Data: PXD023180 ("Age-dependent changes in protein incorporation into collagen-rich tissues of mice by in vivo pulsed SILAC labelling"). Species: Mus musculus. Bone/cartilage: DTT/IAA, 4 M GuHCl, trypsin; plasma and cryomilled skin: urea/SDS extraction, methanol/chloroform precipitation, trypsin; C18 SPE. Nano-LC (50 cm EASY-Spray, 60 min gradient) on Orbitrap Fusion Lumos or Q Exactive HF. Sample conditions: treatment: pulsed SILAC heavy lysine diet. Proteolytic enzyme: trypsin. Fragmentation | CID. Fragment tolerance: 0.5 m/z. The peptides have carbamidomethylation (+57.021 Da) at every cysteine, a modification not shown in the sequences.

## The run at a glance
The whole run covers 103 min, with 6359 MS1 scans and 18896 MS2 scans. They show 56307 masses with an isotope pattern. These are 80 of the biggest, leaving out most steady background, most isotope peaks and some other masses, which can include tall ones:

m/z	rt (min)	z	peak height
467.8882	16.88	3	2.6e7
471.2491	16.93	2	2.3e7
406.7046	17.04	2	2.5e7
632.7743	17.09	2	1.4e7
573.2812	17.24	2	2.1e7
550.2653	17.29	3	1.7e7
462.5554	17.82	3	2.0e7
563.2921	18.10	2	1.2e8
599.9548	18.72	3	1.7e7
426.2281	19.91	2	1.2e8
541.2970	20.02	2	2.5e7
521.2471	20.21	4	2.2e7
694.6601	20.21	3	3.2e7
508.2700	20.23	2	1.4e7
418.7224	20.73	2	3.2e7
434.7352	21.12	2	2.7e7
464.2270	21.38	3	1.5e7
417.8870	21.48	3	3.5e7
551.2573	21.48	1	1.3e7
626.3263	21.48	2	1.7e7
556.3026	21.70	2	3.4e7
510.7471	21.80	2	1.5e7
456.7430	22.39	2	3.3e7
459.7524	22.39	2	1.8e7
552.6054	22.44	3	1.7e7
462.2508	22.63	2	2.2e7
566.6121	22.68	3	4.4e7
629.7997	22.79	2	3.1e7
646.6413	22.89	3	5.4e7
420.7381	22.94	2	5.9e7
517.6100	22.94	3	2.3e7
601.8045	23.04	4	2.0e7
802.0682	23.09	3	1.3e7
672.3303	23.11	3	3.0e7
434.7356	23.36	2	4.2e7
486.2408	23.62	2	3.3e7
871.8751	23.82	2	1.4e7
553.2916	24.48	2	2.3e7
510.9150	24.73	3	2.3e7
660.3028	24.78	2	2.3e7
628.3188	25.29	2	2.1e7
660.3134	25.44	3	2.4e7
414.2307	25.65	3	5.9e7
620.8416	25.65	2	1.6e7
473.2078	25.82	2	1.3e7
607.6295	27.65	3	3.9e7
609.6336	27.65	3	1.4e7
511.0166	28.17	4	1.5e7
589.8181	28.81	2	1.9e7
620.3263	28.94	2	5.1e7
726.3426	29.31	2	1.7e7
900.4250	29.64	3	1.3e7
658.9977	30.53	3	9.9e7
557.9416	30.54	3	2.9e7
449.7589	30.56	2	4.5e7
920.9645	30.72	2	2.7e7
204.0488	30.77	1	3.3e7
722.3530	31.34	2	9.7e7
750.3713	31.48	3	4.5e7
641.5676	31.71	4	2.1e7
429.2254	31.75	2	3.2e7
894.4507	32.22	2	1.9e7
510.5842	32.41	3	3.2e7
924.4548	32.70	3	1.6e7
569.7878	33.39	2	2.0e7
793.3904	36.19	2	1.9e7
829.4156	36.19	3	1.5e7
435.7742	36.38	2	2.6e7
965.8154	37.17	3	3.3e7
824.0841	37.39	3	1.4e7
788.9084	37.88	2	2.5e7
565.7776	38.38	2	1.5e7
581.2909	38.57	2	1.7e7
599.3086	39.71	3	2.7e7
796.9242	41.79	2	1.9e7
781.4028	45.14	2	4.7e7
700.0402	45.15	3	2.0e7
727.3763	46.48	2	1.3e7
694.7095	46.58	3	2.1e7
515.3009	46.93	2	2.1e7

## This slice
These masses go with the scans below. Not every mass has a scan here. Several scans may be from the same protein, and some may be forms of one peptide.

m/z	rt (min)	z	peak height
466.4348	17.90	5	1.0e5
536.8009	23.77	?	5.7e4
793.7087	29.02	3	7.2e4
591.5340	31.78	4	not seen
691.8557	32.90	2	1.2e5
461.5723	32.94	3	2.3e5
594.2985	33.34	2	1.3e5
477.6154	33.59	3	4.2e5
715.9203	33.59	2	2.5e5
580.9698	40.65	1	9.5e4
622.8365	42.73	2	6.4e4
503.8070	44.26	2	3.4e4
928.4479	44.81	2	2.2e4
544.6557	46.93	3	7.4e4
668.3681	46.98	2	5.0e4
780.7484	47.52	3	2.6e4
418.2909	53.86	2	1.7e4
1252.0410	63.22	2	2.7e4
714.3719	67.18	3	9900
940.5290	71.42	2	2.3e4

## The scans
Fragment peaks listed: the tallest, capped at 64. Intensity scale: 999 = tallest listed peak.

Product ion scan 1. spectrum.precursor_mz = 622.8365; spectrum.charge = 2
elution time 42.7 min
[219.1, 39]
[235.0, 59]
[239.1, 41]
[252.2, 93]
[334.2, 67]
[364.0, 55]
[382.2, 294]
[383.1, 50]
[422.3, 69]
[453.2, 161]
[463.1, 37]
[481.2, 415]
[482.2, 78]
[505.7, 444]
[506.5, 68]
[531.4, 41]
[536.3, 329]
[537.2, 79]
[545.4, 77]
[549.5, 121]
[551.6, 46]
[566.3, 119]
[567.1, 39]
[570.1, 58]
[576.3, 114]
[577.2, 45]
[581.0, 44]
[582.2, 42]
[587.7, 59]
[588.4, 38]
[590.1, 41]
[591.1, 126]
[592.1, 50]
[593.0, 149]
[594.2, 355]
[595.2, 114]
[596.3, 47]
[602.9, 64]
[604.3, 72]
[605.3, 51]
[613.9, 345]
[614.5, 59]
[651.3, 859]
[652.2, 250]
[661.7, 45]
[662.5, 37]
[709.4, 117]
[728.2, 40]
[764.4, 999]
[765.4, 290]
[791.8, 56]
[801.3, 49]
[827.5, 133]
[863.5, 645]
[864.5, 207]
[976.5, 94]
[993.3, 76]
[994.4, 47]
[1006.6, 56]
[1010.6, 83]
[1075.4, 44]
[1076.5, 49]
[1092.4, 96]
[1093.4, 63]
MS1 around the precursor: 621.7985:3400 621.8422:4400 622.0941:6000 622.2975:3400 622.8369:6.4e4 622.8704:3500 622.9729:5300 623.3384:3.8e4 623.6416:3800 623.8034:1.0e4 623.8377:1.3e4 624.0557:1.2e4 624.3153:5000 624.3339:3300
Possible identities:
  FSM[Oxidation]VIDNGIVK[Label:13C(6)], high, 99%
Source protein: Peroxiredoxin-5, mitochondrial (Prdx5, P99029)
Assignments:
[219.1, 39] n/a
[235.0, 59] b2
[239.1, 41] n/a
[252.2, 93] y2
[334.2, 67] n/a
[364.0, 55] b3-H2O
[382.2, 294] b3
[383.1, 50] b3 13C
[422.3, 69] y4
[453.2, 161] a4
[463.1, 37] n/a
[481.2, 415] b4
[482.2, 78] b4 13C
[505.7, 444] y9 2+
[506.5, 68] n/a
[531.4, 41] n/a
[536.3, 329] y5
[537.2, 79] y5 13C
[545.4, 77] n/a
[549.5, 121] y10 2+
[551.6, 46] n/a
[566.3, 119] a5
[567.1, 39] n/a
[570.1, 58] n/a
[576.3, 114] b5-H2O
[577.2, 45] b5-H2O 13C
[581.0, 44] n/a
[582.2, 42] n/a
[587.7, 59] n/a
[588.4, 38] n/a
[590.1, 41] n/a
[591.1, 126] n/a
[592.1, 50] n/a
[593.0, 149] n/a
[594.2, 355] b5
[595.2, 114] b5 13C
[596.3, 47] n/a
[602.9, 64] n/a
[604.3, 72] n/a
[605.3, 51] n/a
[613.9, 345] parent-H2O 2+
[614.5, 59] n/a
[651.3, 859] y6
[652.2, 250] y6 13C
[661.7, 45] n/a
[662.5, 37] n/a
[709.4, 117] b6
[728.2, 40] n/a
[764.4, 999] y7
[765.4, 290] y7 13C
[791.8, 56] n/a
[801.3, 49] n/a
[827.5, 133] n/a
[863.5, 645] y8
[864.5, 207] y8 13C
[976.5, 94] n/a
[993.3, 76] b9
[994.4, 47] b9 13C
[1006.6, 56] n/a
[1010.6, 83] y9
[1075.4, 44] b10-NH3
[1076.5, 49] n/a
[1092.4, 96] b10
[1093.4, 63] b10 13C

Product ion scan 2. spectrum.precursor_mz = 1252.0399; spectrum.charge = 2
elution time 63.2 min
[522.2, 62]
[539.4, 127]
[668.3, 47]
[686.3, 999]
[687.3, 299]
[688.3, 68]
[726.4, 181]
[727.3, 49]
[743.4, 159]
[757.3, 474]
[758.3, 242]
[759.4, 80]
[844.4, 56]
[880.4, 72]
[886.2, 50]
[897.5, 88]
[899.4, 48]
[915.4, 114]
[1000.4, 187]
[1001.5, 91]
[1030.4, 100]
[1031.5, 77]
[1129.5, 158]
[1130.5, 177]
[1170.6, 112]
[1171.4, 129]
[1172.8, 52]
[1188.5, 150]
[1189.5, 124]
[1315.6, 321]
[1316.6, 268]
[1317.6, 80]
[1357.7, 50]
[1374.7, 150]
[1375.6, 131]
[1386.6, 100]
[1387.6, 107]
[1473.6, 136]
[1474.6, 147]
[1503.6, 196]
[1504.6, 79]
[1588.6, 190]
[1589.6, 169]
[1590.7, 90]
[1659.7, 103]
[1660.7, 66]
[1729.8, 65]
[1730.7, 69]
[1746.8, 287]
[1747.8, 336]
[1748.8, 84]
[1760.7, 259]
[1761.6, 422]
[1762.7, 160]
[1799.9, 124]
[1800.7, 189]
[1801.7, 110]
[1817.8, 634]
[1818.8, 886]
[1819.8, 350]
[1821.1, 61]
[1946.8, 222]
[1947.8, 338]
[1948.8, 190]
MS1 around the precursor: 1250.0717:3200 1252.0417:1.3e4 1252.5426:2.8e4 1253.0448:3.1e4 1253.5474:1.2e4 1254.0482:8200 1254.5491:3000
Possible identities:
  DNLTLWTADSAGEEGGEAPEEPQS, high, 99%
Source protein: 14-3-3 protein sigma (Sfn, O70456)
Assignments:
[522.2, 62] n/a
[539.4, 127] b5-H2O
[668.3, 47] y6-H2O
[686.3, 999] y6
[687.3, 299] y6 13C
[688.3, 68] n/a
[726.4, 181] b6-NH3
[727.3, 49] b6-NH3 13C
[743.4, 159] b6
[757.3, 474] y7
[758.3, 242] y7 13C
[759.4, 80] n/a
[844.4, 56] b7
[880.4, 72] n/a
[886.2, 50] y8
[897.5, 88] b8-H2O
[899.4, 48] n/a
[915.4, 114] b8
[1000.4, 187] y10
[1001.5, 91] y10 13C
[1030.4, 100] b9
[1031.5, 77] b9 13C
[1129.5, 158] y11
[1130.5, 177] n/a
[1170.6, 112] b11-H2O
[1171.4, 129] b11-NH3
[1172.8, 52] n/a
[1188.5, 150] b11
[1189.5, 124] b11 13C
[1315.6, 321] y13
[1316.6, 268] y13 13C
[1317.6, 80] n/a
[1357.7, 50] b13-NH3
[1374.7, 150] b13
[1375.6, 131] b13 13C
[1386.6, 100] y14
[1387.6, 107] y14 13C
[1473.6, 136] y15
[1474.6, 147] y15 13C
[1503.6, 196] b14
[1504.6, 79] b14 13C
[1588.6, 190] y16
[1589.6, 169] y16 13C
[1590.7, 90] n/a
[1659.7, 103] y17
[1660.7, 66] y17 13C
[1729.8, 65] b17-NH3
[1730.7, 69] b17-NH3 13C
[1746.8, 287] b17
[1747.8, 336] b17 13C
[1748.8, 84] n/a
[1760.7, 259] y18
[1761.6, 422] n/a
[1762.7, 160] n/a
[1799.9, 124] b18-H2O
[1800.7, 189] b18-NH3
[1801.7, 110] b18-NH3 13C
[1817.8, 634] b18
[1818.8, 886] b18 13C
[1819.8, 350] n/a
[1821.1, 61] n/a
[1946.8, 222] y19
[1947.8, 338] n/a
[1948.8, 190] n/a

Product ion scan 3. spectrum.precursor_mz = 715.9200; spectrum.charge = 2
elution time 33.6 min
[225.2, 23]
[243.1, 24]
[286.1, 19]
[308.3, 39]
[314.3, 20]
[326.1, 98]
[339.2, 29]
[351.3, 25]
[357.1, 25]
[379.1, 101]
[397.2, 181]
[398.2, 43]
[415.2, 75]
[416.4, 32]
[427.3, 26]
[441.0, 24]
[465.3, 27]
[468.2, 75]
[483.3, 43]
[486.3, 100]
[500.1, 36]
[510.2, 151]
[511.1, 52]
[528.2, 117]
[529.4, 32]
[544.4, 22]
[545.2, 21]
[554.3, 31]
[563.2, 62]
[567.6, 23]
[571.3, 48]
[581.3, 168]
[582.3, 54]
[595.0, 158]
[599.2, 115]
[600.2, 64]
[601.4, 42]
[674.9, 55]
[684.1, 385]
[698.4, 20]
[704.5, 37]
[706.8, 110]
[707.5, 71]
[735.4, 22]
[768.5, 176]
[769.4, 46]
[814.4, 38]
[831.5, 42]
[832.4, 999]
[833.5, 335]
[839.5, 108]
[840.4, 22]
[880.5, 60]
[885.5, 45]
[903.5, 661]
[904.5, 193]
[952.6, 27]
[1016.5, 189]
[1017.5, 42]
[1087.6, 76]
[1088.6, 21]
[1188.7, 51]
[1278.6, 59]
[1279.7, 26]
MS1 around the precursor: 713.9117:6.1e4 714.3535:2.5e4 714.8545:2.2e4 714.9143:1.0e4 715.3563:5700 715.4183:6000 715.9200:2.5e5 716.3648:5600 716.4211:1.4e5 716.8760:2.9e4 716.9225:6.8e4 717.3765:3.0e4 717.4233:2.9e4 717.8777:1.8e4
Possible identities:
  EITALAPSTM[Oxidation]K[Label:13C(6)]IK[Label:13C(6)], high, 98%
Source protein: Actin, alpha skeletal muscle (Acta1, P68134) (or a close relative)
Assignments:
[225.2, 23] n/a
[243.1, 24] b2
[286.1, 19] n/a
[308.3, 39] n/a
[314.3, 20] n/a
[326.1, 98] b3-H2O
[339.2, 29] n/a
[351.3, 25] n/a
[357.1, 25] n/a
[379.1, 101] n/a
[397.2, 181] b4-H2O
[398.2, 43] b4-H2O 13C
[415.2, 75] b4
[416.4, 32] n/a
[427.3, 26] n/a
[441.0, 24] n/a
[465.3, 27] n/a
[468.2, 75] n/a
[483.3, 43] n/a
[486.3, 100] n/a
[500.1, 36] n/a
[510.2, 151] b5-H2O
[511.1, 52] b5-H2O 13C
[528.2, 117] b5
[529.4, 32] b5 13C
[544.4, 22] y10 2+
[545.2, 21] n/a
[554.3, 31] n/a
[563.2, 62] n/a
[567.6, 23] n/a
[571.3, 48] n/a
[581.3, 168] b6-H2O
[582.3, 54] b6-H2O 13C
[595.0, 158] y11 2+
[599.2, 115] b6
[600.2, 64] n/a
[601.4, 42] n/a
[674.9, 55] n/a
[684.1, 385] n/a
[698.4, 20] n/a
[704.5, 37] n/a
[706.8, 110] parent-H2O 2+
[707.5, 71] n/a
[735.4, 22] y6
[768.5, 176] n/a
[769.4, 46] n/a
[814.4, 38] y7-H2O
[831.5, 42] n/a
[832.4, 999] y7
[833.5, 335] y7 13C
[839.5, 108] n/a
[840.4, 22] n/a
[880.5, 60] n/a
[885.5, 45] y8-H2O
[903.5, 661] y8
[904.5, 193] y8 13C
[952.6, 27] n/a
[1016.5, 189] y9
[1017.5, 42] y9 13C
[1087.6, 76] y10
[1088.6, 21] y10 13C
[1188.7, 51] y11
[1278.6, 59] b12
[1279.7, 26] b12 13C

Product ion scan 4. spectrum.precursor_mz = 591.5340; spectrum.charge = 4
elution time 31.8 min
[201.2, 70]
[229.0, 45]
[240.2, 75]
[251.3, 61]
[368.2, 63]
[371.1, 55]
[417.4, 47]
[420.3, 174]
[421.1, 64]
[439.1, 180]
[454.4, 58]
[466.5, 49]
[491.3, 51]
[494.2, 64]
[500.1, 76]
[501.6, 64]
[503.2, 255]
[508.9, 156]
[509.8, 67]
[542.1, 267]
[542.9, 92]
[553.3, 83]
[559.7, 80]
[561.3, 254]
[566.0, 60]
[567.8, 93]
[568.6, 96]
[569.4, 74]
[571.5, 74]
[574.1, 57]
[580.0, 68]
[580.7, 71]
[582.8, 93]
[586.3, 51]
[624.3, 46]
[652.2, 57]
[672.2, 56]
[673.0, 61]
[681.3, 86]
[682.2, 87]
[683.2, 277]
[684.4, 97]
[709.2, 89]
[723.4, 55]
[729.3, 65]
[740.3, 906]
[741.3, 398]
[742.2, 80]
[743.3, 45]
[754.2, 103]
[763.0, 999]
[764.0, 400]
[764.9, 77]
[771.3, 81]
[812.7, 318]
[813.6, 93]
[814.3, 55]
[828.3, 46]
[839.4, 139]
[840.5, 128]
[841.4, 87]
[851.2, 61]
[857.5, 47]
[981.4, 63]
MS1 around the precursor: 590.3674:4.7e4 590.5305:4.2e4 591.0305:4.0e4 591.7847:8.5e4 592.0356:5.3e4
Possible identities:
  HQGVMVGMGQK[Label:13C(6)]DSYVGDEAQSK[Label:13C(6)], high, 99%
Source protein: Actin, alpha skeletal muscle (Acta1, P68134) (or a close relative)
Assignments:
[201.2, 70] n/a
[229.0, 45] n/a
[240.2, 75] y2
[251.3, 61] n/a
[368.2, 63] y3
[371.1, 55] n/a
[417.4, 47] n/a
[420.3, 174] y8 2+
[421.1, 64] n/a
[439.1, 180] y4
[454.4, 58] n/a
[466.5, 49] n/a
[491.3, 51] n/a
[494.2, 64] n/a
[500.1, 76] n/a
[501.6, 64] n/a
[503.2, 255] n/a
[508.9, 156] b14 3+ or y14 3+
[509.8, 67] n/a
[542.1, 267] b15 3+
[542.9, 92] n/a
[553.3, 83] b5
[559.7, 80] n/a
[561.3, 254] n/a
[566.0, 60] n/a
[567.8, 93] n/a
[568.6, 96] n/a
[569.4, 74] n/a
[571.5, 74] n/a
[574.1, 57] n/a
[580.0, 68] n/a
[580.7, 71] n/a
[582.8, 93] n/a
[586.3, 51] n/a
[624.3, 46] n/a
[652.2, 57] b6
[672.2, 56] n/a
[673.0, 61] n/a
[681.3, 86] b13 2+ or a7
[682.2, 87] n/a
[683.2, 277] y6
[684.4, 97] n/a
[709.2, 89] b7
[723.4, 55] n/a
[729.3, 65] n/a
[740.3, 906] y7
[741.3, 398] y7 13C
[742.2, 80] n/a
[743.3, 45] n/a
[754.2, 103] n/a
[763.0, 999] b14 2+
[764.0, 400] n/a
[764.9, 77] n/a
[771.3, 81] n/a
[812.7, 318] b15 2+
[813.6, 93] n/a
[814.3, 55] n/a
[828.3, 46] n/a
[839.4, 139] y8
[840.5, 128] n/a
[841.4, 87] n/a
[851.2, 61] n/a
[857.5, 47] n/a
[981.4, 63] n/a

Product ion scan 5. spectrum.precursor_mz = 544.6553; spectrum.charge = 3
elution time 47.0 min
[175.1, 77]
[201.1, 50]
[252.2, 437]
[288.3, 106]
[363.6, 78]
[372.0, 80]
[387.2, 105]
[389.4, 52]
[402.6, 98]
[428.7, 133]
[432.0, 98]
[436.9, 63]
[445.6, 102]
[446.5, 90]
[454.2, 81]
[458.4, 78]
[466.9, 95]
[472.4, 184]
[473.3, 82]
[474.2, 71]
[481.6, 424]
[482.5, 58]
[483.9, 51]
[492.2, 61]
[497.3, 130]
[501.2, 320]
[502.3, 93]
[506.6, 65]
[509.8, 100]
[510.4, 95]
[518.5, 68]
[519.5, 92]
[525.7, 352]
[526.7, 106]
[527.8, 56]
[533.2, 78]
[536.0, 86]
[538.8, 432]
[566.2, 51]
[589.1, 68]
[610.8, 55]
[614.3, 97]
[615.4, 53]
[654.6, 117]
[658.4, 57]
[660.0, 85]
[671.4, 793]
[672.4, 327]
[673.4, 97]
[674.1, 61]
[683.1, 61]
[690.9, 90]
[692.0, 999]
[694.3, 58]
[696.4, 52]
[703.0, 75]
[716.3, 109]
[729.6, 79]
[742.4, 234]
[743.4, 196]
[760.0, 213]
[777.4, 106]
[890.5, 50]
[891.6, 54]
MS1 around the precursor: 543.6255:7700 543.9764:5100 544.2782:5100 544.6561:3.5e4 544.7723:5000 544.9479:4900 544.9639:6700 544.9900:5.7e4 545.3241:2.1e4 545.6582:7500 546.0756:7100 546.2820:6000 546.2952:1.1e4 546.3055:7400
Possible identities:
  SVANLEYLKNVLLR, medium, 65%
  other, very low, 35%
Source protein: GRIP and coiled-coil domain-containing protein 2 (Gcc2, Q8CHG3), if the peptide is right
Assignments:
[175.1, 77] y1
[201.1, 50] y3 2+
[252.2, 437] n/a
[288.3, 106] y2
[363.6, 78] n/a
[372.0, 80] y6 2+ or b4
[387.2, 105] n/a
[389.4, 52] b7 2+
[402.6, 98] n/a
[428.7, 133] y7 2+
[432.0, 98] n/a
[436.9, 63] b8-H2O 2+
[445.6, 102] n/a
[446.5, 90] n/a
[454.2, 81] n/a
[458.4, 78] n/a
[466.9, 95] n/a
[472.4, 184] n/a
[473.3, 82] n/a
[474.2, 71] n/a
[481.6, 424] n/a
[482.5, 58] n/a
[483.9, 51] n/a
[492.2, 61] n/a
[497.3, 130] n/a
[501.2, 320] n/a
[502.3, 93] n/a
[506.6, 65] n/a
[509.8, 100] b9 2+ or y8 2+
[510.4, 95] n/a
[518.5, 68] n/a
[519.5, 92] n/a
[525.7, 352] n/a
[526.7, 106] n/a
[527.8, 56] n/a
[533.2, 78] n/a
[536.0, 86] n/a
[538.8, 432] parent-H2O 3+
[566.2, 51] n/a
[589.1, 68] n/a
[610.8, 55] n/a
[614.3, 97] b6 or y5
[615.4, 53] n/a
[654.6, 117] n/a
[658.4, 57] n/a
[660.0, 85] n/a
[671.4, 793] n/a
[672.4, 327] n/a
[673.4, 97] n/a
[674.1, 61] n/a
[683.1, 61] n/a
[690.9, 90] n/a
[692.0, 999] n/a
[694.3, 58] n/a
[696.4, 52] n/a
[703.0, 75] n/a
[716.3, 109] n/a
[729.6, 79] b13 2+
[742.4, 234] y6
[743.4, 196] n/a
[760.0, 213] n/a
[777.4, 106] b7
[890.5, 50] b8
[891.6, 54] n/a

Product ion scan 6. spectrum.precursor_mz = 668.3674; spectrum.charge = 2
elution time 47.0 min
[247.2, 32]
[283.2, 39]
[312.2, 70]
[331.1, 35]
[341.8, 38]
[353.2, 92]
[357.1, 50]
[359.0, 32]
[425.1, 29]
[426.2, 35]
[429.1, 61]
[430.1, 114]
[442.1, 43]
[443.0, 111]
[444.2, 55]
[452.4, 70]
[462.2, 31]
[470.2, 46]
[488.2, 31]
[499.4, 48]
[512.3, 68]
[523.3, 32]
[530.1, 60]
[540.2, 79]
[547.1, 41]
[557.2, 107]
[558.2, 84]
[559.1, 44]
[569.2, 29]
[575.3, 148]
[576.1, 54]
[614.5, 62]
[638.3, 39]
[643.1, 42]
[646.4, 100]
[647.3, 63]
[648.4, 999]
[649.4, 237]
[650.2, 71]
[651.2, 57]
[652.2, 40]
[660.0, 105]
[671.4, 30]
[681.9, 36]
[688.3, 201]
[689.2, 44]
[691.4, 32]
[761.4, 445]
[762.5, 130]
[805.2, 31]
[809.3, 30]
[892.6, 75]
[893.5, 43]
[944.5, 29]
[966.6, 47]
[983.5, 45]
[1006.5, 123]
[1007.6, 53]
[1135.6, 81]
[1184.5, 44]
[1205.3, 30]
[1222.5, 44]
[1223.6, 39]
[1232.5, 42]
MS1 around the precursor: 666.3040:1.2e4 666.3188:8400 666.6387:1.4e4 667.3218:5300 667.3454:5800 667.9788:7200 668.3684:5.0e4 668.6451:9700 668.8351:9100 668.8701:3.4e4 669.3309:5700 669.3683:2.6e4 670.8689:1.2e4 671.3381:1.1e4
Possible identities:
  ISENMIPVVAEK[Label:13C(6)], high, 99%
Source protein: Carboxylesterase 1D (Ces1d, Q8VCT4)
Assignments:
[247.2, 32] n/a
[283.2, 39] n/a
[312.2, 70] b3-H2O
[331.1, 35] n/a
[341.8, 38] n/a
[353.2, 92] y3
[357.1, 50] n/a
[359.0, 32] n/a
[425.1, 29] n/a
[426.2, 35] b4-H2O
[429.1, 61] n/a
[430.1, 114] n/a
[442.1, 43] n/a
[443.0, 111] n/a
[444.2, 55] b4
[452.4, 70] y4
[462.2, 31] n/a
[470.2, 46] n/a
[488.2, 31] n/a
[499.4, 48] n/a
[512.3, 68] n/a
[523.3, 32] n/a
[530.1, 60] n/a
[540.2, 79] n/a
[547.1, 41] n/a
[557.2, 107] b5-H2O
[558.2, 84] n/a
[559.1, 44] n/a
[569.2, 29] n/a
[575.3, 148] b5
[576.1, 54] b5 13C
[614.5, 62] n/a
[638.3, 39] n/a
[643.1, 42] n/a
[646.4, 100] n/a
[647.3, 63] n/a
[648.4, 999] y6
[649.4, 237] y6 13C
[650.2, 71] n/a
[651.2, 57] n/a
[652.2, 40] n/a
[660.0, 105] n/a
[671.4, 30] b6-NH3
[681.9, 36] n/a
[688.3, 201] b6
[689.2, 44] b6 13C
[691.4, 32] n/a
[761.4, 445] y7
[762.5, 130] y7 13C
[805.2, 31] n/a
[809.3, 30] n/a
[892.6, 75] y8
[893.5, 43] y8 13C
[944.5, 29] n/a
[966.6, 47] n/a
[983.5, 45] b9
[1006.5, 123] y9
[1007.6, 53] y9 13C
[1135.6, 81] y10
[1184.5, 44] n/a
[1205.3, 30] n/a
[1222.5, 44] n/a
[1223.6, 39] n/a
[1232.5, 42] n/a

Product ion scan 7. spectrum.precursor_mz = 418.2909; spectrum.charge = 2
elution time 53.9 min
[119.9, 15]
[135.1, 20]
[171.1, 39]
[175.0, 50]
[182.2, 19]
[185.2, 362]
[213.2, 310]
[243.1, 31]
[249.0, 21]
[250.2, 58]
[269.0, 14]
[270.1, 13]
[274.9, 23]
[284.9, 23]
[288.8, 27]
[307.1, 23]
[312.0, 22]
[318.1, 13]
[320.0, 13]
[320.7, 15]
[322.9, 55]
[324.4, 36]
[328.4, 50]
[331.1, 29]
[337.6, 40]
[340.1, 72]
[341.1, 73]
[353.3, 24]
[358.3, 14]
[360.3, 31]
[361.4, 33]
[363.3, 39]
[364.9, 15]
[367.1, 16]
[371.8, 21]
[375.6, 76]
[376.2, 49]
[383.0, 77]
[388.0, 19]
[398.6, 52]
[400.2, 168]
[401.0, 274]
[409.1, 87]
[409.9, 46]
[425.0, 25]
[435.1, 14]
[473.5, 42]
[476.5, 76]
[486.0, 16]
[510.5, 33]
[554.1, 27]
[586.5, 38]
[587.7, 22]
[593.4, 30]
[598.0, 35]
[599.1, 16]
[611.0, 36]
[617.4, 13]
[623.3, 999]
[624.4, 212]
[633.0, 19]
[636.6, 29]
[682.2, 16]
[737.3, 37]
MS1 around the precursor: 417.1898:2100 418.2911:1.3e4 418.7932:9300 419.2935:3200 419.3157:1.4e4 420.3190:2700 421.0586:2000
Possible identities:
  VLFLIPK[Label:13C(6)], fairly high, 90%
Source protein: Serine/threonine-protein kinase 24 (Stk24, Q99KH8) (or a close relative)
Assignments:
[119.9, 15] n/a
[135.1, 20] n/a
[171.1, 39] n/a
[175.0, 50] n/a
[182.2, 19] n/a
[185.2, 362] a2
[213.2, 310] b2
[243.1, 31] n/a
[249.0, 21] n/a
[250.2, 58] y2
[269.0, 14] n/a
[270.1, 13] n/a
[274.9, 23] n/a
[284.9, 23] n/a
[288.8, 27] n/a
[307.1, 23] n/a
[312.0, 22] n/a
[318.1, 13] n/a
[320.0, 13] n/a
[320.7, 15] n/a
[322.9, 55] n/a
[324.4, 36] n/a
[328.4, 50] n/a
[331.1, 29] n/a
[337.6, 40] n/a
[340.1, 72] n/a
[341.1, 73] n/a
[353.3, 24] n/a
[358.3, 14] n/a
[360.3, 31] b3
[361.4, 33] n/a
[363.3, 39] y3
[364.9, 15] n/a
[367.1, 16] n/a
[371.8, 21] n/a
[375.6, 76] n/a
[376.2, 49] n/a
[383.0, 77] n/a
[388.0, 19] n/a
[398.6, 52] n/a
[400.2, 168] n/a
[401.0, 274] n/a
[409.1, 87] parent-H2O 2+
[409.9, 46] n/a
[425.0, 25] n/a
[435.1, 14] n/a
[473.5, 42] b4
[476.5, 76] y4
[486.0, 16] n/a
[510.5, 33] n/a
[554.1, 27] n/a
[586.5, 38] b5
[587.7, 22] n/a
[593.4, 30] n/a
[598.0, 35] n/a
[599.1, 16] n/a
[611.0, 36] n/a
[617.4, 13] n/a
[623.3, 999] y5
[624.4, 212] y5 13C
[633.0, 19] n/a
[636.6, 29] n/a
[682.2, 16] n/a
[737.3, 37] n/a

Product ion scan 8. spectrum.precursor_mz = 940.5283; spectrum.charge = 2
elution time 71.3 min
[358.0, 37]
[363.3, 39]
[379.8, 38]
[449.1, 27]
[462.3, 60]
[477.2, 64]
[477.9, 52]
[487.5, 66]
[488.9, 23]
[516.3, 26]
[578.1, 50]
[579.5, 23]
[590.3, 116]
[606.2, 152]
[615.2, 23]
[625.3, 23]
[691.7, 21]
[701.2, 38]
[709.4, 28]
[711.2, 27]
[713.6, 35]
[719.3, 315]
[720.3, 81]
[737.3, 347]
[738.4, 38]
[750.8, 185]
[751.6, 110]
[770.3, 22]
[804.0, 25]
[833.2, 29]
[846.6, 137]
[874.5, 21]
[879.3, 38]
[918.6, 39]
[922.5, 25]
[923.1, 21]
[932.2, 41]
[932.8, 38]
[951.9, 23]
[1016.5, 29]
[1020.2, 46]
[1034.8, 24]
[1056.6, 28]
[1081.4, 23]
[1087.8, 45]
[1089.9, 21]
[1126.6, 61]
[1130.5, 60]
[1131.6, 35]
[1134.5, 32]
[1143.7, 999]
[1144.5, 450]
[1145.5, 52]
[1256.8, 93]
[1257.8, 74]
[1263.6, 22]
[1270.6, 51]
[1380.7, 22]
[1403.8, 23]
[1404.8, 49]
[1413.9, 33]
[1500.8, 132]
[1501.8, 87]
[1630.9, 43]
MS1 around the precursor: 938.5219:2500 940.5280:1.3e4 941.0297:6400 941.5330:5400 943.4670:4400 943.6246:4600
Possible identities:
  ESYPFLPTVIDGVVLPK[Label:13C(6)], high, 99%
Source protein: Carboxylesterase 1D (Ces1d, Q8VCT4)
Assignments:
[358.0, 37] n/a
[363.3, 39] y3
[379.8, 38] n/a
[449.1, 27] n/a
[462.3, 60] y4
[477.2, 64] b4
[477.9, 52] n/a
[487.5, 66] n/a
[488.9, 23] n/a
[516.3, 26] n/a
[578.1, 50] n/a
[579.5, 23] n/a
[590.3, 116] n/a
[606.2, 152] b5-H2O
[615.2, 23] n/a
[625.3, 23] n/a
[691.7, 21] n/a
[701.2, 38] n/a
[709.4, 28] a6
[711.2, 27] n/a
[713.6, 35] n/a
[719.3, 315] b6-H2O
[720.3, 81] b6-H2O 13C
[737.3, 347] b6
[738.4, 38] b6 13C
[750.8, 185] y14 2+
[751.6, 110] n/a
[770.3, 22] n/a
[804.0, 25] n/a
[833.2, 29] n/a
[846.6, 137] y8
[874.5, 21] n/a
[879.3, 38] n/a
[918.6, 39] n/a
[922.5, 25] n/a
[923.1, 21] n/a
[932.2, 41] n/a
[932.8, 38] n/a
[951.9, 23] n/a
[1016.5, 29] b9-H2O
[1020.2, 46] n/a
[1034.8, 24] n/a
[1056.6, 28] n/a
[1081.4, 23] n/a
[1087.8, 45] n/a
[1089.9, 21] n/a
[1126.6, 61] n/a
[1130.5, 60] n/a
[1131.6, 35] n/a
[1134.5, 32] n/a
[1143.7, 999] y11
[1144.5, 450] y11 13C
[1145.5, 52] n/a
[1256.8, 93] y12
[1257.8, 74] y12 13C
[1263.6, 22] n/a
[1270.6, 51] n/a
[1380.7, 22] n/a
[1403.8, 23] y13
[1404.8, 49] n/a
[1413.9, 33] n/a
[1500.8, 132] y14
[1501.8, 87] y14 13C
[1630.9, 43] b15

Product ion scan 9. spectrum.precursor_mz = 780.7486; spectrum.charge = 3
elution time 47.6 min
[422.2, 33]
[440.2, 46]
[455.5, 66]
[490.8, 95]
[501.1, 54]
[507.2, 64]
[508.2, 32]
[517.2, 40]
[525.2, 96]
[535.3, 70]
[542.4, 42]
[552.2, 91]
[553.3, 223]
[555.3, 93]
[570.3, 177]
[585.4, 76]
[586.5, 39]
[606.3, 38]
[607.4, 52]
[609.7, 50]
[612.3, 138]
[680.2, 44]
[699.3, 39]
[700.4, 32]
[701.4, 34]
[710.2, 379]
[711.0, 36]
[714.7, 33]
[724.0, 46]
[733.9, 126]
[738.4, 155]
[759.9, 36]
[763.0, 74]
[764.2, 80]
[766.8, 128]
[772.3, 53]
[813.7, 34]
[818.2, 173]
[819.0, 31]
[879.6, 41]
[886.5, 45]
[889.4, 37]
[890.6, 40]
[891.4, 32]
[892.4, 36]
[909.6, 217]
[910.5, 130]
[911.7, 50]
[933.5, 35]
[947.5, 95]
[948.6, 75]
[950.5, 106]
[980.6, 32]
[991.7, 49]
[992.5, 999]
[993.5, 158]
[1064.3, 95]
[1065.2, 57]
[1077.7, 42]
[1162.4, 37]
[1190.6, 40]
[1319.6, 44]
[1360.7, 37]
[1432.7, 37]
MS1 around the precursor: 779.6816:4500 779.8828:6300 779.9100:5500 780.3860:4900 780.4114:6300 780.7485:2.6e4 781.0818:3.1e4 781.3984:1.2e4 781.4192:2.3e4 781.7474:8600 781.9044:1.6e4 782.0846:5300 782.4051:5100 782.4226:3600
Possible identities:
  [Carbamyl]-VAPEEHPTLLTEAPLNPKANR, fairly high, 85%
  other, very low, 15%
Source protein: Actin, alpha skeletal muscle (Acta1, P68134) (or a close relative)
Assignments:
[422.2, 33] b4-H2O
[440.2, 46] b4
[455.5, 66] n/a
[490.8, 95] y9 2+
[501.1, 54] n/a
[507.2, 64] n/a
[508.2, 32] n/a
[517.2, 40] n/a
[525.2, 96] n/a
[535.3, 70] n/a
[542.4, 42] n/a
[552.2, 91] n/a
[553.3, 223] n/a
[555.3, 93] y10 2+
[570.3, 177] n/a
[585.4, 76] y5
[586.5, 39] y5 13C
[606.3, 38] n/a
[607.4, 52] n/a
[609.7, 50] n/a
[612.3, 138] n/a
[680.2, 44] n/a
[699.3, 39] y6
[700.4, 32] n/a
[701.4, 34] n/a
[710.2, 379] y19 3+ or y13-H2O 2+
[711.0, 36] n/a
[714.7, 33] n/a
[724.0, 46] n/a
[733.9, 126] n/a
[738.4, 155] n/a
[759.9, 36] n/a
[763.0, 74] n/a
[764.2, 80] n/a
[766.8, 128] n/a
[772.3, 53] n/a
[813.7, 34] n/a
[818.2, 173] y15 2+
[819.0, 31] n/a
[879.6, 41] n/a
[886.5, 45] n/a
[889.4, 37] n/a
[890.6, 40] n/a
[891.4, 32] n/a
[892.4, 36] n/a
[909.6, 217] y8
[910.5, 130] y8 13C
[911.7, 50] n/a
[933.5, 35] n/a
[947.5, 95] n/a
[948.6, 75] n/a
[950.5, 106] n/a
[980.6, 32] y9
[991.7, 49] n/a
[992.5, 999] n/a
[993.5, 158] n/a
[1064.3, 95] y19 2+
[1065.2, 57] n/a
[1077.7, 42] n/a
[1162.4, 37] n/a
[1190.6, 40] n/a
[1319.6, 44] n/a
[1360.7, 37] b12
[1432.7, 37] n/a

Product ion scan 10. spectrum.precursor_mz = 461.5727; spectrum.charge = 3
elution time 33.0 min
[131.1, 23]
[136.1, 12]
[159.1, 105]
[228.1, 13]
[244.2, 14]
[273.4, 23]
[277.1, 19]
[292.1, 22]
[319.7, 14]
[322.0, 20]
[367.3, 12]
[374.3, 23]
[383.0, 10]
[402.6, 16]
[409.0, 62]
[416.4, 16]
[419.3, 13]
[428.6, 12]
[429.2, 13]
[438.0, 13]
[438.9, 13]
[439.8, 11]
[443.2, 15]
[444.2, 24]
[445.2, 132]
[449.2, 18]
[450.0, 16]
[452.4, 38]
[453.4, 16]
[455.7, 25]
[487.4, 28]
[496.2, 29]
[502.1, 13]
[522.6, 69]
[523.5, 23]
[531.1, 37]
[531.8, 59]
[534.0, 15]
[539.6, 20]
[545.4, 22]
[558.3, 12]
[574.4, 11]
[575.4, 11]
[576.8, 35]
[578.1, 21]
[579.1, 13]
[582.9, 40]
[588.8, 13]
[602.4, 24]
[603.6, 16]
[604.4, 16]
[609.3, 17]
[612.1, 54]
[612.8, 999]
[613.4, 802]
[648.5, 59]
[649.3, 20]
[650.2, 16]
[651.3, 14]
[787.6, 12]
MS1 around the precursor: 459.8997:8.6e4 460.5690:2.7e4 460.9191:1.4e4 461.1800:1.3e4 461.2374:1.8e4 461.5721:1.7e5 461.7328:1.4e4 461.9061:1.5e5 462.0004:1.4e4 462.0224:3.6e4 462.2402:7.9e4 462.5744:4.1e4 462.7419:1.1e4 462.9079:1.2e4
Possible identities:
  SAYQEAMDISK[Label:13C(6)]K[Label:13C(6)], high, 99%
Source protein: 14-3-3 protein sigma (Sfn, O70456)
Assignments:
[131.1, 23] a2
[136.1, 12] n/a
[159.1, 105] b2
[228.1, 13] n/a
[244.2, 14] n/a
[273.4, 23] n/a
[277.1, 19] n/a
[292.1, 22] n/a
[319.7, 14] n/a
[322.0, 20] n/a
[367.3, 12] n/a
[374.3, 23] y3
[383.0, 10] n/a
[402.6, 16] n/a
[409.0, 62] n/a
[416.4, 16] n/a
[419.3, 13] n/a
[428.6, 12] n/a
[429.2, 13] n/a
[438.0, 13] n/a
[438.9, 13] n/a
[439.8, 11] n/a
[443.2, 15] n/a
[444.2, 24] n/a
[445.2, 132] n/a
[449.2, 18] n/a
[450.0, 16] n/a
[452.4, 38] n/a
[453.4, 16] n/a
[455.7, 25] n/a
[487.4, 28] y4
[496.2, 29] b9-H2O 2+
[502.1, 13] n/a
[522.6, 69] n/a
[523.5, 23] n/a
[531.1, 37] n/a
[531.8, 59] n/a
[534.0, 15] n/a
[539.6, 20] n/a
[545.4, 22] n/a
[558.3, 12] n/a
[574.4, 11] n/a
[575.4, 11] n/a
[576.8, 35] n/a
[578.1, 21] n/a
[579.1, 13] n/a
[582.9, 40] n/a
[588.8, 13] n/a
[602.4, 24] y5
[603.6, 16] n/a
[604.4, 16] n/a
[609.3, 17] n/a
[612.1, 54] n/a
[612.8, 999] y10 2+
[613.4, 802] n/a
[648.5, 59] y11 2+
[649.3, 20] n/a
[650.2, 16] n/a
[651.3, 14] n/a
[787.6, 12] n/a

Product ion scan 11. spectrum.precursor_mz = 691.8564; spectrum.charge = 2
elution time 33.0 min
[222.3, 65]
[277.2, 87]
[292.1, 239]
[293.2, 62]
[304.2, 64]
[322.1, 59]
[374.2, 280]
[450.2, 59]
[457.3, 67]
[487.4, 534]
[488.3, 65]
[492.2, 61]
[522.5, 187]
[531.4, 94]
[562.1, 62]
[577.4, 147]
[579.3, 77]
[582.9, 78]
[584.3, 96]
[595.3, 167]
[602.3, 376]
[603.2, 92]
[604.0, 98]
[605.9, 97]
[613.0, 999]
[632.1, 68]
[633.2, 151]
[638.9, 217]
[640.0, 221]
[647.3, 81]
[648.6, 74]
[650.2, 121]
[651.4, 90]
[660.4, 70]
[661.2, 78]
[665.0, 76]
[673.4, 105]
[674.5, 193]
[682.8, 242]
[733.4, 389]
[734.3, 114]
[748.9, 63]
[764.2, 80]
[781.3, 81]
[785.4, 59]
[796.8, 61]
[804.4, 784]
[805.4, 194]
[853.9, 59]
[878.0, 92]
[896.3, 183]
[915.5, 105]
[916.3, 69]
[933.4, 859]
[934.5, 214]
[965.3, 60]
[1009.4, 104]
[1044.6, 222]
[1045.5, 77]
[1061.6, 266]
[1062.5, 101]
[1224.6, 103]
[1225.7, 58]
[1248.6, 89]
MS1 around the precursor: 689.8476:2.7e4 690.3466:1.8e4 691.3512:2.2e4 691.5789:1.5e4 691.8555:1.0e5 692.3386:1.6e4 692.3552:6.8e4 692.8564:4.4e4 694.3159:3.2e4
The same neutral mass as scan 10, at another charge and at about the same time. Shared peaks include that scan's y3, y4, y5 and y10 2+.
Possible identities:
  SAYQEAMDISK[Label:13C(6)]K[Label:13C(6)], high, 99%
Source protein: 14-3-3 protein sigma (Sfn, O70456)
Assignments:
[222.3, 65] n/a
[277.2, 87] n/a
[292.1, 239] n/a
[293.2, 62] n/a
[304.2, 64] b3-H2O
[322.1, 59] b3
[374.2, 280] y3
[450.2, 59] b4
[457.3, 67] n/a
[487.4, 534] y4
[488.3, 65] y4 13C
[492.2, 61] n/a
[522.5, 187] n/a
[531.4, 94] y9 2+
[562.1, 62] b5-NH3
[577.4, 147] n/a
[579.3, 77] b5
[582.9, 78] n/a
[584.3, 96] y5-H2O
[595.3, 167] n/a
[602.3, 376] y5
[603.2, 92] y5 13C
[604.0, 98] y10-H2O 2+
[605.9, 97] n/a
[613.0, 999] y10 2+
[632.1, 68] b6-H2O
[633.2, 151] b6-NH3
[638.9, 217] n/a
[640.0, 221] n/a
[647.3, 81] n/a
[648.6, 74] n/a
[650.2, 121] b6
[651.4, 90] n/a
[660.4, 70] n/a
[661.2, 78] n/a
[665.0, 76] n/a
[673.4, 105] n/a
[674.5, 193] n/a
[682.8, 242] parent-H2O 2+
[733.4, 389] y6
[734.3, 114] y6 13C
[748.9, 63] n/a
[764.2, 80] b7-NH3
[781.3, 81] b7
[785.4, 59] n/a
[796.8, 61] n/a
[804.4, 784] y7
[805.4, 194] y7 13C
[853.9, 59] n/a
[878.0, 92] n/a
[896.3, 183] b8
[915.5, 105] y8-H2O
[916.3, 69] n/a
[933.4, 859] y8
[934.5, 214] y8 13C
[965.3, 60] n/a
[1009.4, 104] b9
[1044.6, 222] y9-NH3
[1045.5, 77] y9-NH3 13C
[1061.6, 266] y9
[1062.5, 101] y9 13C
[1224.6, 103] y10
[1225.7, 58] y10 13C
[1248.6, 89] n/a

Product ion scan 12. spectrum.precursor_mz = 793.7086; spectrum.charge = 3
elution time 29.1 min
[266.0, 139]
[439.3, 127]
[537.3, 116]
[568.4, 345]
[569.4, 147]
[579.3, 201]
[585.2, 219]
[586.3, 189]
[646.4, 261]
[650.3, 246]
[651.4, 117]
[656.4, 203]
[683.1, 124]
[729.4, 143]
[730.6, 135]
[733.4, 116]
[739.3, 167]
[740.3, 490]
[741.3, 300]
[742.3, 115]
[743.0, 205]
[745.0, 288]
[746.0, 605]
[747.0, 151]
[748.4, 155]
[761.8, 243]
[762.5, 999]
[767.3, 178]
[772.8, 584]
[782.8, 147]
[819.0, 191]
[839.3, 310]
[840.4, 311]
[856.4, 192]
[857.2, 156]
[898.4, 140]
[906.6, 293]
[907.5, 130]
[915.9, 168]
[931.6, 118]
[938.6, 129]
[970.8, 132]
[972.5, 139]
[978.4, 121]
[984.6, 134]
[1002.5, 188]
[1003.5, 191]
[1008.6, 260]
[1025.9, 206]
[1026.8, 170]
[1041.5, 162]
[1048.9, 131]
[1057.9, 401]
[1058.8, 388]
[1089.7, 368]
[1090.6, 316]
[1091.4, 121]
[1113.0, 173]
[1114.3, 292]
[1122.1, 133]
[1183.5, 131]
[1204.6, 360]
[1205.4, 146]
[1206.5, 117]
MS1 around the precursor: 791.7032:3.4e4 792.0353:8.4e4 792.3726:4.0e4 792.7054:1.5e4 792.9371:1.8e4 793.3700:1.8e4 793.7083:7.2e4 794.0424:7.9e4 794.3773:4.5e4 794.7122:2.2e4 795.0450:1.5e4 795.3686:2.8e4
Against scan 4, this peptide measures about 16.00 Da heavier. Shared peaks include that scan's y4, y7 and y8.
Possible identities:
  HQGVM[Oxidation]VGMGQK[Label:13C(6)]DSYVGDEAQSK[Label:13C(6)], fairly high, 95%
Source protein: Actin, alpha skeletal muscle (Acta1, P68134) (or a close relative)
Assignments:
[266.0, 139] b2
[439.3, 127] y4
[537.3, 116] n/a
[568.4, 345] y5
[569.4, 147] n/a
[579.3, 201] n/a
[585.2, 219] n/a
[586.3, 189] n/a
[646.4, 261] n/a
[650.3, 246] b6-H2O
[651.4, 117] b6-H2O 13C
[656.4, 203] n/a
[683.1, 124] n/a
[729.4, 143] n/a
[730.6, 135] n/a
[733.4, 116] n/a
[739.3, 167] n/a
[740.3, 490] y7
[741.3, 300] y7 13C
[742.3, 115] n/a
[743.0, 205] n/a
[745.0, 288] n/a
[746.0, 605] n/a
[747.0, 151] n/a
[748.4, 155] n/a
[761.8, 243] n/a
[762.5, 999] y14 2+
[767.3, 178] n/a
[772.8, 584] n/a
[782.8, 147] n/a
[819.0, 191] n/a
[839.3, 310] y8
[840.4, 311] n/a
[856.4, 192] b8 or y16 2+
[857.2, 156] n/a
[898.4, 140] n/a
[906.6, 293] b17 2+
[907.5, 130] n/a
[915.9, 168] n/a
[931.6, 118] n/a
[938.6, 129] n/a
[970.8, 132] n/a
[972.5, 139] n/a
[978.4, 121] n/a
[984.6, 134] n/a
[1002.5, 188] y9
[1003.5, 191] n/a
[1008.6, 260] n/a
[1025.9, 206] n/a
[1026.8, 170] n/a
[1041.5, 162] b10
[1048.9, 131] n/a
[1057.9, 401] y20 2+
[1058.8, 388] n/a
[1089.7, 368] y10
[1090.6, 316] y10 13C
[1091.4, 121] n/a
[1113.0, 173] n/a
[1114.3, 292] b21 2+
[1122.1, 133] n/a
[1183.5, 131] n/a
[1204.6, 360] y11
[1205.4, 146] y11 13C
[1206.5, 117] n/a

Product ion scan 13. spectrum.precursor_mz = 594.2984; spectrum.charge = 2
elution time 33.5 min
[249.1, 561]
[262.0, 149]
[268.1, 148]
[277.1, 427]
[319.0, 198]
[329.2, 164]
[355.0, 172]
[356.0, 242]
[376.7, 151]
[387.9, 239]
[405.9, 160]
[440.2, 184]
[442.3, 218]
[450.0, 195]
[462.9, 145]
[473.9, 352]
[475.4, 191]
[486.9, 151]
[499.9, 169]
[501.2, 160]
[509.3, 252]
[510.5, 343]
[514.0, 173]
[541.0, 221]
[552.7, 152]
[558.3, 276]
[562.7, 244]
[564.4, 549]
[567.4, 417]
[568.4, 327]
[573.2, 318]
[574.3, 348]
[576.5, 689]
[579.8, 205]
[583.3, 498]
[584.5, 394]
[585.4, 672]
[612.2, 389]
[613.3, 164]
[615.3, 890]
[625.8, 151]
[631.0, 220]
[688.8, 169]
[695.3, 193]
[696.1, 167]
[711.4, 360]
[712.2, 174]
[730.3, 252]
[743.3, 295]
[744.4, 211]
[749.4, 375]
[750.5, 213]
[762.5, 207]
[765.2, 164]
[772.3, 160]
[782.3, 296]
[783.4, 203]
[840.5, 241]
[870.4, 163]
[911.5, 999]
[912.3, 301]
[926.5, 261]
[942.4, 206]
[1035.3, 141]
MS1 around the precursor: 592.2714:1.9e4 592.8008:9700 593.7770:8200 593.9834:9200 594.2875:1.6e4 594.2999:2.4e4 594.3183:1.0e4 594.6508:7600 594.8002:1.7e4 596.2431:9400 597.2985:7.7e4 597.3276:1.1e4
Possible identities:
  YLAEVATGDDK[Label:13C(6)], high, 99%
Source protein: 14-3-3 protein sigma (Sfn, O70456)
Assignments:
[249.1, 561] a2
[262.0, 149] n/a
[268.1, 148] y2
[277.1, 427] b2
[319.0, 198] n/a
[329.2, 164] n/a
[355.0, 172] n/a
[356.0, 242] n/a
[376.7, 151] n/a
[387.9, 239] n/a
[405.9, 160] n/a
[440.2, 184] y4
[442.3, 218] n/a
[450.0, 195] n/a
[462.9, 145] n/a
[473.9, 352] n/a
[475.4, 191] n/a
[486.9, 151] n/a
[499.9, 169] n/a
[501.2, 160] n/a
[509.3, 252] n/a
[510.5, 343] n/a
[514.0, 173] n/a
[541.0, 221] n/a
[552.7, 152] n/a
[558.3, 276] b5-H2O
[562.7, 244] n/a
[564.4, 549] n/a
[567.4, 417] n/a
[568.4, 327] n/a
[573.2, 318] n/a
[574.3, 348] n/a
[576.5, 689] b5
[579.8, 205] n/a
[583.3, 498] n/a
[584.5, 394] n/a
[585.4, 672] parent-H2O 2+
[612.2, 389] y6
[613.3, 164] y6 13C
[615.3, 890] n/a
[625.8, 151] n/a
[631.0, 220] n/a
[688.8, 169] n/a
[695.3, 193] n/a
[696.1, 167] n/a
[711.4, 360] y7
[712.2, 174] y7 13C
[730.3, 252] b7-H2O
[743.3, 295] n/a
[744.4, 211] n/a
[749.4, 375] n/a
[750.5, 213] n/a
[762.5, 207] n/a
[765.2, 164] n/a
[772.3, 160] n/a
[782.3, 296] n/a
[783.4, 203] n/a
[840.5, 241] y8
[870.4, 163] n/a
[911.5, 999] y9
[912.3, 301] y9 13C
[926.5, 261] n/a
[942.4, 206] n/a
[1035.3, 141] b10

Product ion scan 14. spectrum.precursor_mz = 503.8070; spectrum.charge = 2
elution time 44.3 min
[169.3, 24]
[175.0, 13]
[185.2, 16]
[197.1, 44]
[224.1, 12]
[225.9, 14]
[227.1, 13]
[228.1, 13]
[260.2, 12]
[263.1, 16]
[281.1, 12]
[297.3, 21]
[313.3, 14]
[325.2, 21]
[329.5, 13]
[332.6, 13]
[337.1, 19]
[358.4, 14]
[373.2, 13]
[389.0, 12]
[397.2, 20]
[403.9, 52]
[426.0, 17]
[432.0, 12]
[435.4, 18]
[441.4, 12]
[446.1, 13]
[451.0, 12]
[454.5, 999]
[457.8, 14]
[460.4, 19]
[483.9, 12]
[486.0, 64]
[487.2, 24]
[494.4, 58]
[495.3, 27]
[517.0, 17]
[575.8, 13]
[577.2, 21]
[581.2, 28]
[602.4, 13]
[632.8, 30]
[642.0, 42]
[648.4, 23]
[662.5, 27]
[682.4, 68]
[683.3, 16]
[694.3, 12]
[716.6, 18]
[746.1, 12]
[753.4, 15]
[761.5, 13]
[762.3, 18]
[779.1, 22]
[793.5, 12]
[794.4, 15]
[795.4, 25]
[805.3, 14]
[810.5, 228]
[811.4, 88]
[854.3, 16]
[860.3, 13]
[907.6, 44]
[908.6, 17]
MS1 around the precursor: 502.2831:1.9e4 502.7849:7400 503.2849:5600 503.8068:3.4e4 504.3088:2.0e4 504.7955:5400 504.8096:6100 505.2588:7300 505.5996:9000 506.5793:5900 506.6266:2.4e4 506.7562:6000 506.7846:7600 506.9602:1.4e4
Possible identities:
  VPGATMLLAK[Label:13C(6)], high, 99%
Source protein: Methylmalonate-semialdehyde/malonate-semialdehyde dehydrogenase [acylating], mitochondrial (Aldh6a1, Q9EQ20)
Assignments:
[169.3, 24] n/a
[175.0, 13] n/a
[185.2, 16] n/a
[197.1, 44] b2
[224.1, 12] n/a
[225.9, 14] n/a
[227.1, 13] n/a
[228.1, 13] n/a
[260.2, 12] n/a
[263.1, 16] n/a
[281.1, 12] n/a
[297.3, 21] a4
[313.3, 14] n/a
[325.2, 21] b4
[329.5, 13] n/a
[332.6, 13] n/a
[337.1, 19] n/a
[358.4, 14] n/a
[373.2, 13] n/a
[389.0, 12] n/a
[397.2, 20] n/a
[403.9, 52] n/a
[426.0, 17] n/a
[432.0, 12] n/a
[435.4, 18] n/a
[441.4, 12] n/a
[446.1, 13] n/a
[451.0, 12] n/a
[454.5, 999] y9 2+
[457.8, 14] n/a
[460.4, 19] n/a
[483.9, 12] n/a
[486.0, 64] n/a
[487.2, 24] n/a
[494.4, 58] n/a
[495.3, 27] n/a
[517.0, 17] n/a
[575.8, 13] n/a
[577.2, 21] n/a
[581.2, 28] n/a
[602.4, 13] n/a
[632.8, 30] n/a
[642.0, 42] n/a
[648.4, 23] n/a
[662.5, 27] n/a
[682.4, 68] y6
[683.3, 16] y6 13C
[694.3, 12] n/a
[716.6, 18] n/a
[746.1, 12] n/a
[753.4, 15] n/a
[761.5, 13] n/a
[762.3, 18] n/a
[779.1, 22] n/a
[793.5, 12] n/a
[794.4, 15] n/a
[795.4, 25] n/a
[805.3, 14] n/a
[810.5, 228] y8
[811.4, 88] y8 13C
[854.3, 16] n/a
[860.3, 13] n/a
[907.6, 44] y9
[908.6, 17] y9 13C

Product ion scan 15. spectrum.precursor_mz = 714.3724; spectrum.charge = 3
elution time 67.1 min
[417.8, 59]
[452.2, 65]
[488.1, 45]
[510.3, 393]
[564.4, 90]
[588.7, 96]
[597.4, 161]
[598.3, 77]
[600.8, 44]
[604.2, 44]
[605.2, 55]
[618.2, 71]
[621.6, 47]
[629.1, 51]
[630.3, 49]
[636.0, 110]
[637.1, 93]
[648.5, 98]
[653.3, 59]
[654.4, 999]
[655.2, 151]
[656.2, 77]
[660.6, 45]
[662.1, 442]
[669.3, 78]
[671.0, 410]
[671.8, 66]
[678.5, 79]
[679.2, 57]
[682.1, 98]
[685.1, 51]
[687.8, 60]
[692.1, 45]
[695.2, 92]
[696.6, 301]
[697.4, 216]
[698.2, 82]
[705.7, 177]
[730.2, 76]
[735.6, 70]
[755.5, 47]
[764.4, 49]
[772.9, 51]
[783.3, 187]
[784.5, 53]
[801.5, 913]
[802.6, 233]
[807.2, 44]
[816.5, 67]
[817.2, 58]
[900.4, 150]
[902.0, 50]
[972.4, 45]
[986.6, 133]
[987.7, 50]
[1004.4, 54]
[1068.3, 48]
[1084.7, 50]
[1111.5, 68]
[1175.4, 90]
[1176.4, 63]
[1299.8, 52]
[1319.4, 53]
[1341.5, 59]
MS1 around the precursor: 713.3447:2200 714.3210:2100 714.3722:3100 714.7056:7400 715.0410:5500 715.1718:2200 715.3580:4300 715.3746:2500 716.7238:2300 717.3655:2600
Possible identities:
  AVIGDHGDEIFSVFGSPFLK[Label:13C(6)], fairly high, 90%
Source protein: Carboxylesterase 1D (Ces1d, Q8VCT4)
Assignments:
[417.8, 59] n/a
[452.2, 65] n/a
[488.1, 45] n/a
[510.3, 393] y4
[564.4, 90] n/a
[588.7, 96] n/a
[597.4, 161] y5
[598.3, 77] y5 13C
[600.8, 44] n/a
[604.2, 44] n/a
[605.2, 55] n/a
[618.2, 71] n/a
[621.6, 47] n/a
[629.1, 51] n/a
[630.3, 49] n/a
[636.0, 110] n/a
[637.1, 93] n/a
[648.5, 98] n/a
[653.3, 59] n/a
[654.4, 999] y6
[655.2, 151] n/a
[656.2, 77] n/a
[660.6, 45] n/a
[662.1, 442] b13-H2O 2+
[669.3, 78] n/a
[671.0, 410] b13 2+
[671.8, 66] n/a
[678.5, 79] n/a
[679.2, 57] n/a
[682.1, 98] n/a
[685.1, 51] n/a
[687.8, 60] n/a
[692.1, 45] n/a
[695.2, 92] n/a
[696.6, 301] n/a
[697.4, 216] n/a
[698.2, 82] n/a
[705.7, 177] n/a
[730.2, 76] n/a
[735.6, 70] n/a
[755.5, 47] n/a
[764.4, 49] n/a
[772.9, 51] b15 2+
[783.3, 187] n/a
[784.5, 53] n/a
[801.5, 913] y7
[802.6, 233] y7 13C
[807.2, 44] n/a
[816.5, 67] b16 2+
[817.2, 58] n/a
[900.4, 150] n/a
[902.0, 50] n/a
[972.4, 45] n/a
[986.6, 133] n/a
[987.7, 50] n/a
[1004.4, 54] n/a
[1068.3, 48] n/a
[1084.7, 50] n/a
[1111.5, 68] n/a
[1175.4, 90] n/a
[1176.4, 63] n/a
[1299.8, 52] n/a
[1319.4, 53] n/a
[1341.5, 59] n/a

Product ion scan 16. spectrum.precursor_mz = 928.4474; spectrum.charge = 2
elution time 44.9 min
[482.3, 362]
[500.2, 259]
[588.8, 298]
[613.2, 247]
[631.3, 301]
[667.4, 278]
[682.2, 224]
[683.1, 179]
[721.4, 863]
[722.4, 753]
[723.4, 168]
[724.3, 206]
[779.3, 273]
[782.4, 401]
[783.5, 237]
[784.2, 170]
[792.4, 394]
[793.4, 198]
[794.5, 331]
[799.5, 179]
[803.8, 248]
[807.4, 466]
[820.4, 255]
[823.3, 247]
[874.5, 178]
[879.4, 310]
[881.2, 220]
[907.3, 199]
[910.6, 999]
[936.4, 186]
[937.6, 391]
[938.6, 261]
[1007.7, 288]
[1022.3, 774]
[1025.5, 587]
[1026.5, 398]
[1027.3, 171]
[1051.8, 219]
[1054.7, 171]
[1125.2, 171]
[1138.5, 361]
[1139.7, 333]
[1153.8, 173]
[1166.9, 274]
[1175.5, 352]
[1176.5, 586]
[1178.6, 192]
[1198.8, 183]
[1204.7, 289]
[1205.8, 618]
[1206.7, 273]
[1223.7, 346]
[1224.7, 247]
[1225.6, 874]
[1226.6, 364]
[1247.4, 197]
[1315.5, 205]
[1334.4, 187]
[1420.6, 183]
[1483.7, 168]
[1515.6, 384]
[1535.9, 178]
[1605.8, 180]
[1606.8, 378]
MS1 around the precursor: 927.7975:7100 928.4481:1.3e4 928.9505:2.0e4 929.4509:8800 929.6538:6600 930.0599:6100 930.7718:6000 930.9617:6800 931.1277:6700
Possible identities:
  EEDGSLSLDGADSTGVVAK[Label:13C(6)], fairly high, 90%
Source protein: Transcription intermediary factor 1-beta (Trim28, Q62318)
Assignments:
[482.3, 362] n/a
[500.2, 259] b5-H2O
[588.8, 298] n/a
[613.2, 247] b6-H2O
[631.3, 301] b6
[667.4, 278] y7
[682.2, 224] n/a
[683.1, 179] n/a
[721.4, 863] n/a
[722.4, 753] n/a
[723.4, 168] n/a
[724.3, 206] n/a
[779.3, 273] n/a
[782.4, 401] y8
[783.5, 237] y8 13C
[784.2, 170] n/a
[792.4, 394] n/a
[793.4, 198] n/a
[794.5, 331] n/a
[799.5, 179] y17 2+
[803.8, 248] n/a
[807.4, 466] n/a
[820.4, 255] n/a
[823.3, 247] n/a
[874.5, 178] n/a
[879.4, 310] n/a
[881.2, 220] n/a
[907.3, 199] n/a
[910.6, 999] y10
[936.4, 186] n/a
[937.6, 391] n/a
[938.6, 261] n/a
[1007.7, 288] n/a
[1022.3, 774] n/a
[1025.5, 587] y11
[1026.5, 398] y11 13C
[1027.3, 171] n/a
[1051.8, 219] n/a
[1054.7, 171] n/a
[1125.2, 171] n/a
[1138.5, 361] y12
[1139.7, 333] n/a
[1153.8, 173] n/a
[1166.9, 274] n/a
[1175.5, 352] n/a
[1176.5, 586] n/a
[1178.6, 192] n/a
[1198.8, 183] n/a
[1204.7, 289] n/a
[1205.8, 618] n/a
[1206.7, 273] n/a
[1223.7, 346] n/a
[1224.7, 247] n/a
[1225.6, 874] y13
[1226.6, 364] y13 13C
[1247.4, 197] n/a
[1315.5, 205] n/a
[1334.4, 187] n/a
[1420.6, 183] n/a
[1483.7, 168] n/a
[1515.6, 384] b16-H2O
[1535.9, 178] n/a
[1605.8, 180] n/a
[1606.8, 378] n/a

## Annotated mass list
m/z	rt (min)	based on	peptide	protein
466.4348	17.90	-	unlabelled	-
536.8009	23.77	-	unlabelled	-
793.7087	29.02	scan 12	HQGVM[Oxidation]VGMGQK[Label:13C(6)]DSYVGDEAQSK[Label:13C(6)]	Acta1 (or a close relative)
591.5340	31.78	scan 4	HQGVMVGMGQK[Label:13C(6)]DSYVGDEAQSK[Label:13C(6)]	Acta1 (or a close relative)
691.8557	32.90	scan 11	SAYQEAMDISK[Label:13C(6)]K[Label:13C(6)]	Sfn
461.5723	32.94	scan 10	SAYQEAMDISK[Label:13C(6)]K[Label:13C(6)]	Sfn
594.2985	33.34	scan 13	YLAEVATGDDK[Label:13C(6)]	Sfn
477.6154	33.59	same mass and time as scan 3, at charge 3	EITALAPSTM[Oxidation]K[Label:13C(6)]IK[Label:13C(6)]	Acta1 (or a close relative)
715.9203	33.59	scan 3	EITALAPSTM[Oxidation]K[Label:13C(6)]IK[Label:13C(6)]	Acta1 (or a close relative)
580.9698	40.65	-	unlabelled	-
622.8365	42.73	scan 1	FSM[Oxidation]VIDNGIVK[Label:13C(6)]	Prdx5
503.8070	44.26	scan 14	VPGATMLLAK[Label:13C(6)]	Aldh6a1
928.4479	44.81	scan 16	EEDGSLSLDGADSTGVVAK[Label:13C(6)]	Trim28
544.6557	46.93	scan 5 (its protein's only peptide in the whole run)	SVANLEYLKNVLLR (uncertain)	Gcc2, if the peptide is right (rests on one peptide)
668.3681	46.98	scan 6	ISENMIPVVAEK[Label:13C(6)]	Ces1d
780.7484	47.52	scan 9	[Carbamyl]-VAPEEHPTLLTEAPLNPKANR	Acta1 (or a close relative)
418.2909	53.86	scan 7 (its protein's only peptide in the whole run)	VLFLIPK[Label:13C(6)]	Stk24 (or a close relative) (rests on one peptide)
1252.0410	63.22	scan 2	DNLTLWTADSAGEEGGEAPEEPQS	Sfn
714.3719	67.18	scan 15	AVIGDHGDEIFSVFGSPFLK[Label:13C(6)]	Ces1d
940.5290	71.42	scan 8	ESYPFLPTVIDGVVLPK[Label:13C(6)]	Ces1d

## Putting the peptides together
- Scans 2, 10, 11 and 13: 3 peptides of 14-3-3 protein sigma (Sfn, O70456). These scans cover residues 130-140, 149-160 and 225-248 of its 248 residues.
- Scans 3, 4, 9 and 12: 3 peptides of Actin, alpha skeletal muscle (Acta1, P68134). These scans cover residues 42-63, 98-118 and 318-330 of its 377 residues. Each could also come from a close relative.
- Scans 6, 8 and 15: 3 peptides of Carboxylesterase 1D (Ces1d, Q8VCT4). These scans cover residues 313-329, 389-400 and 461-480 of its 565 residues.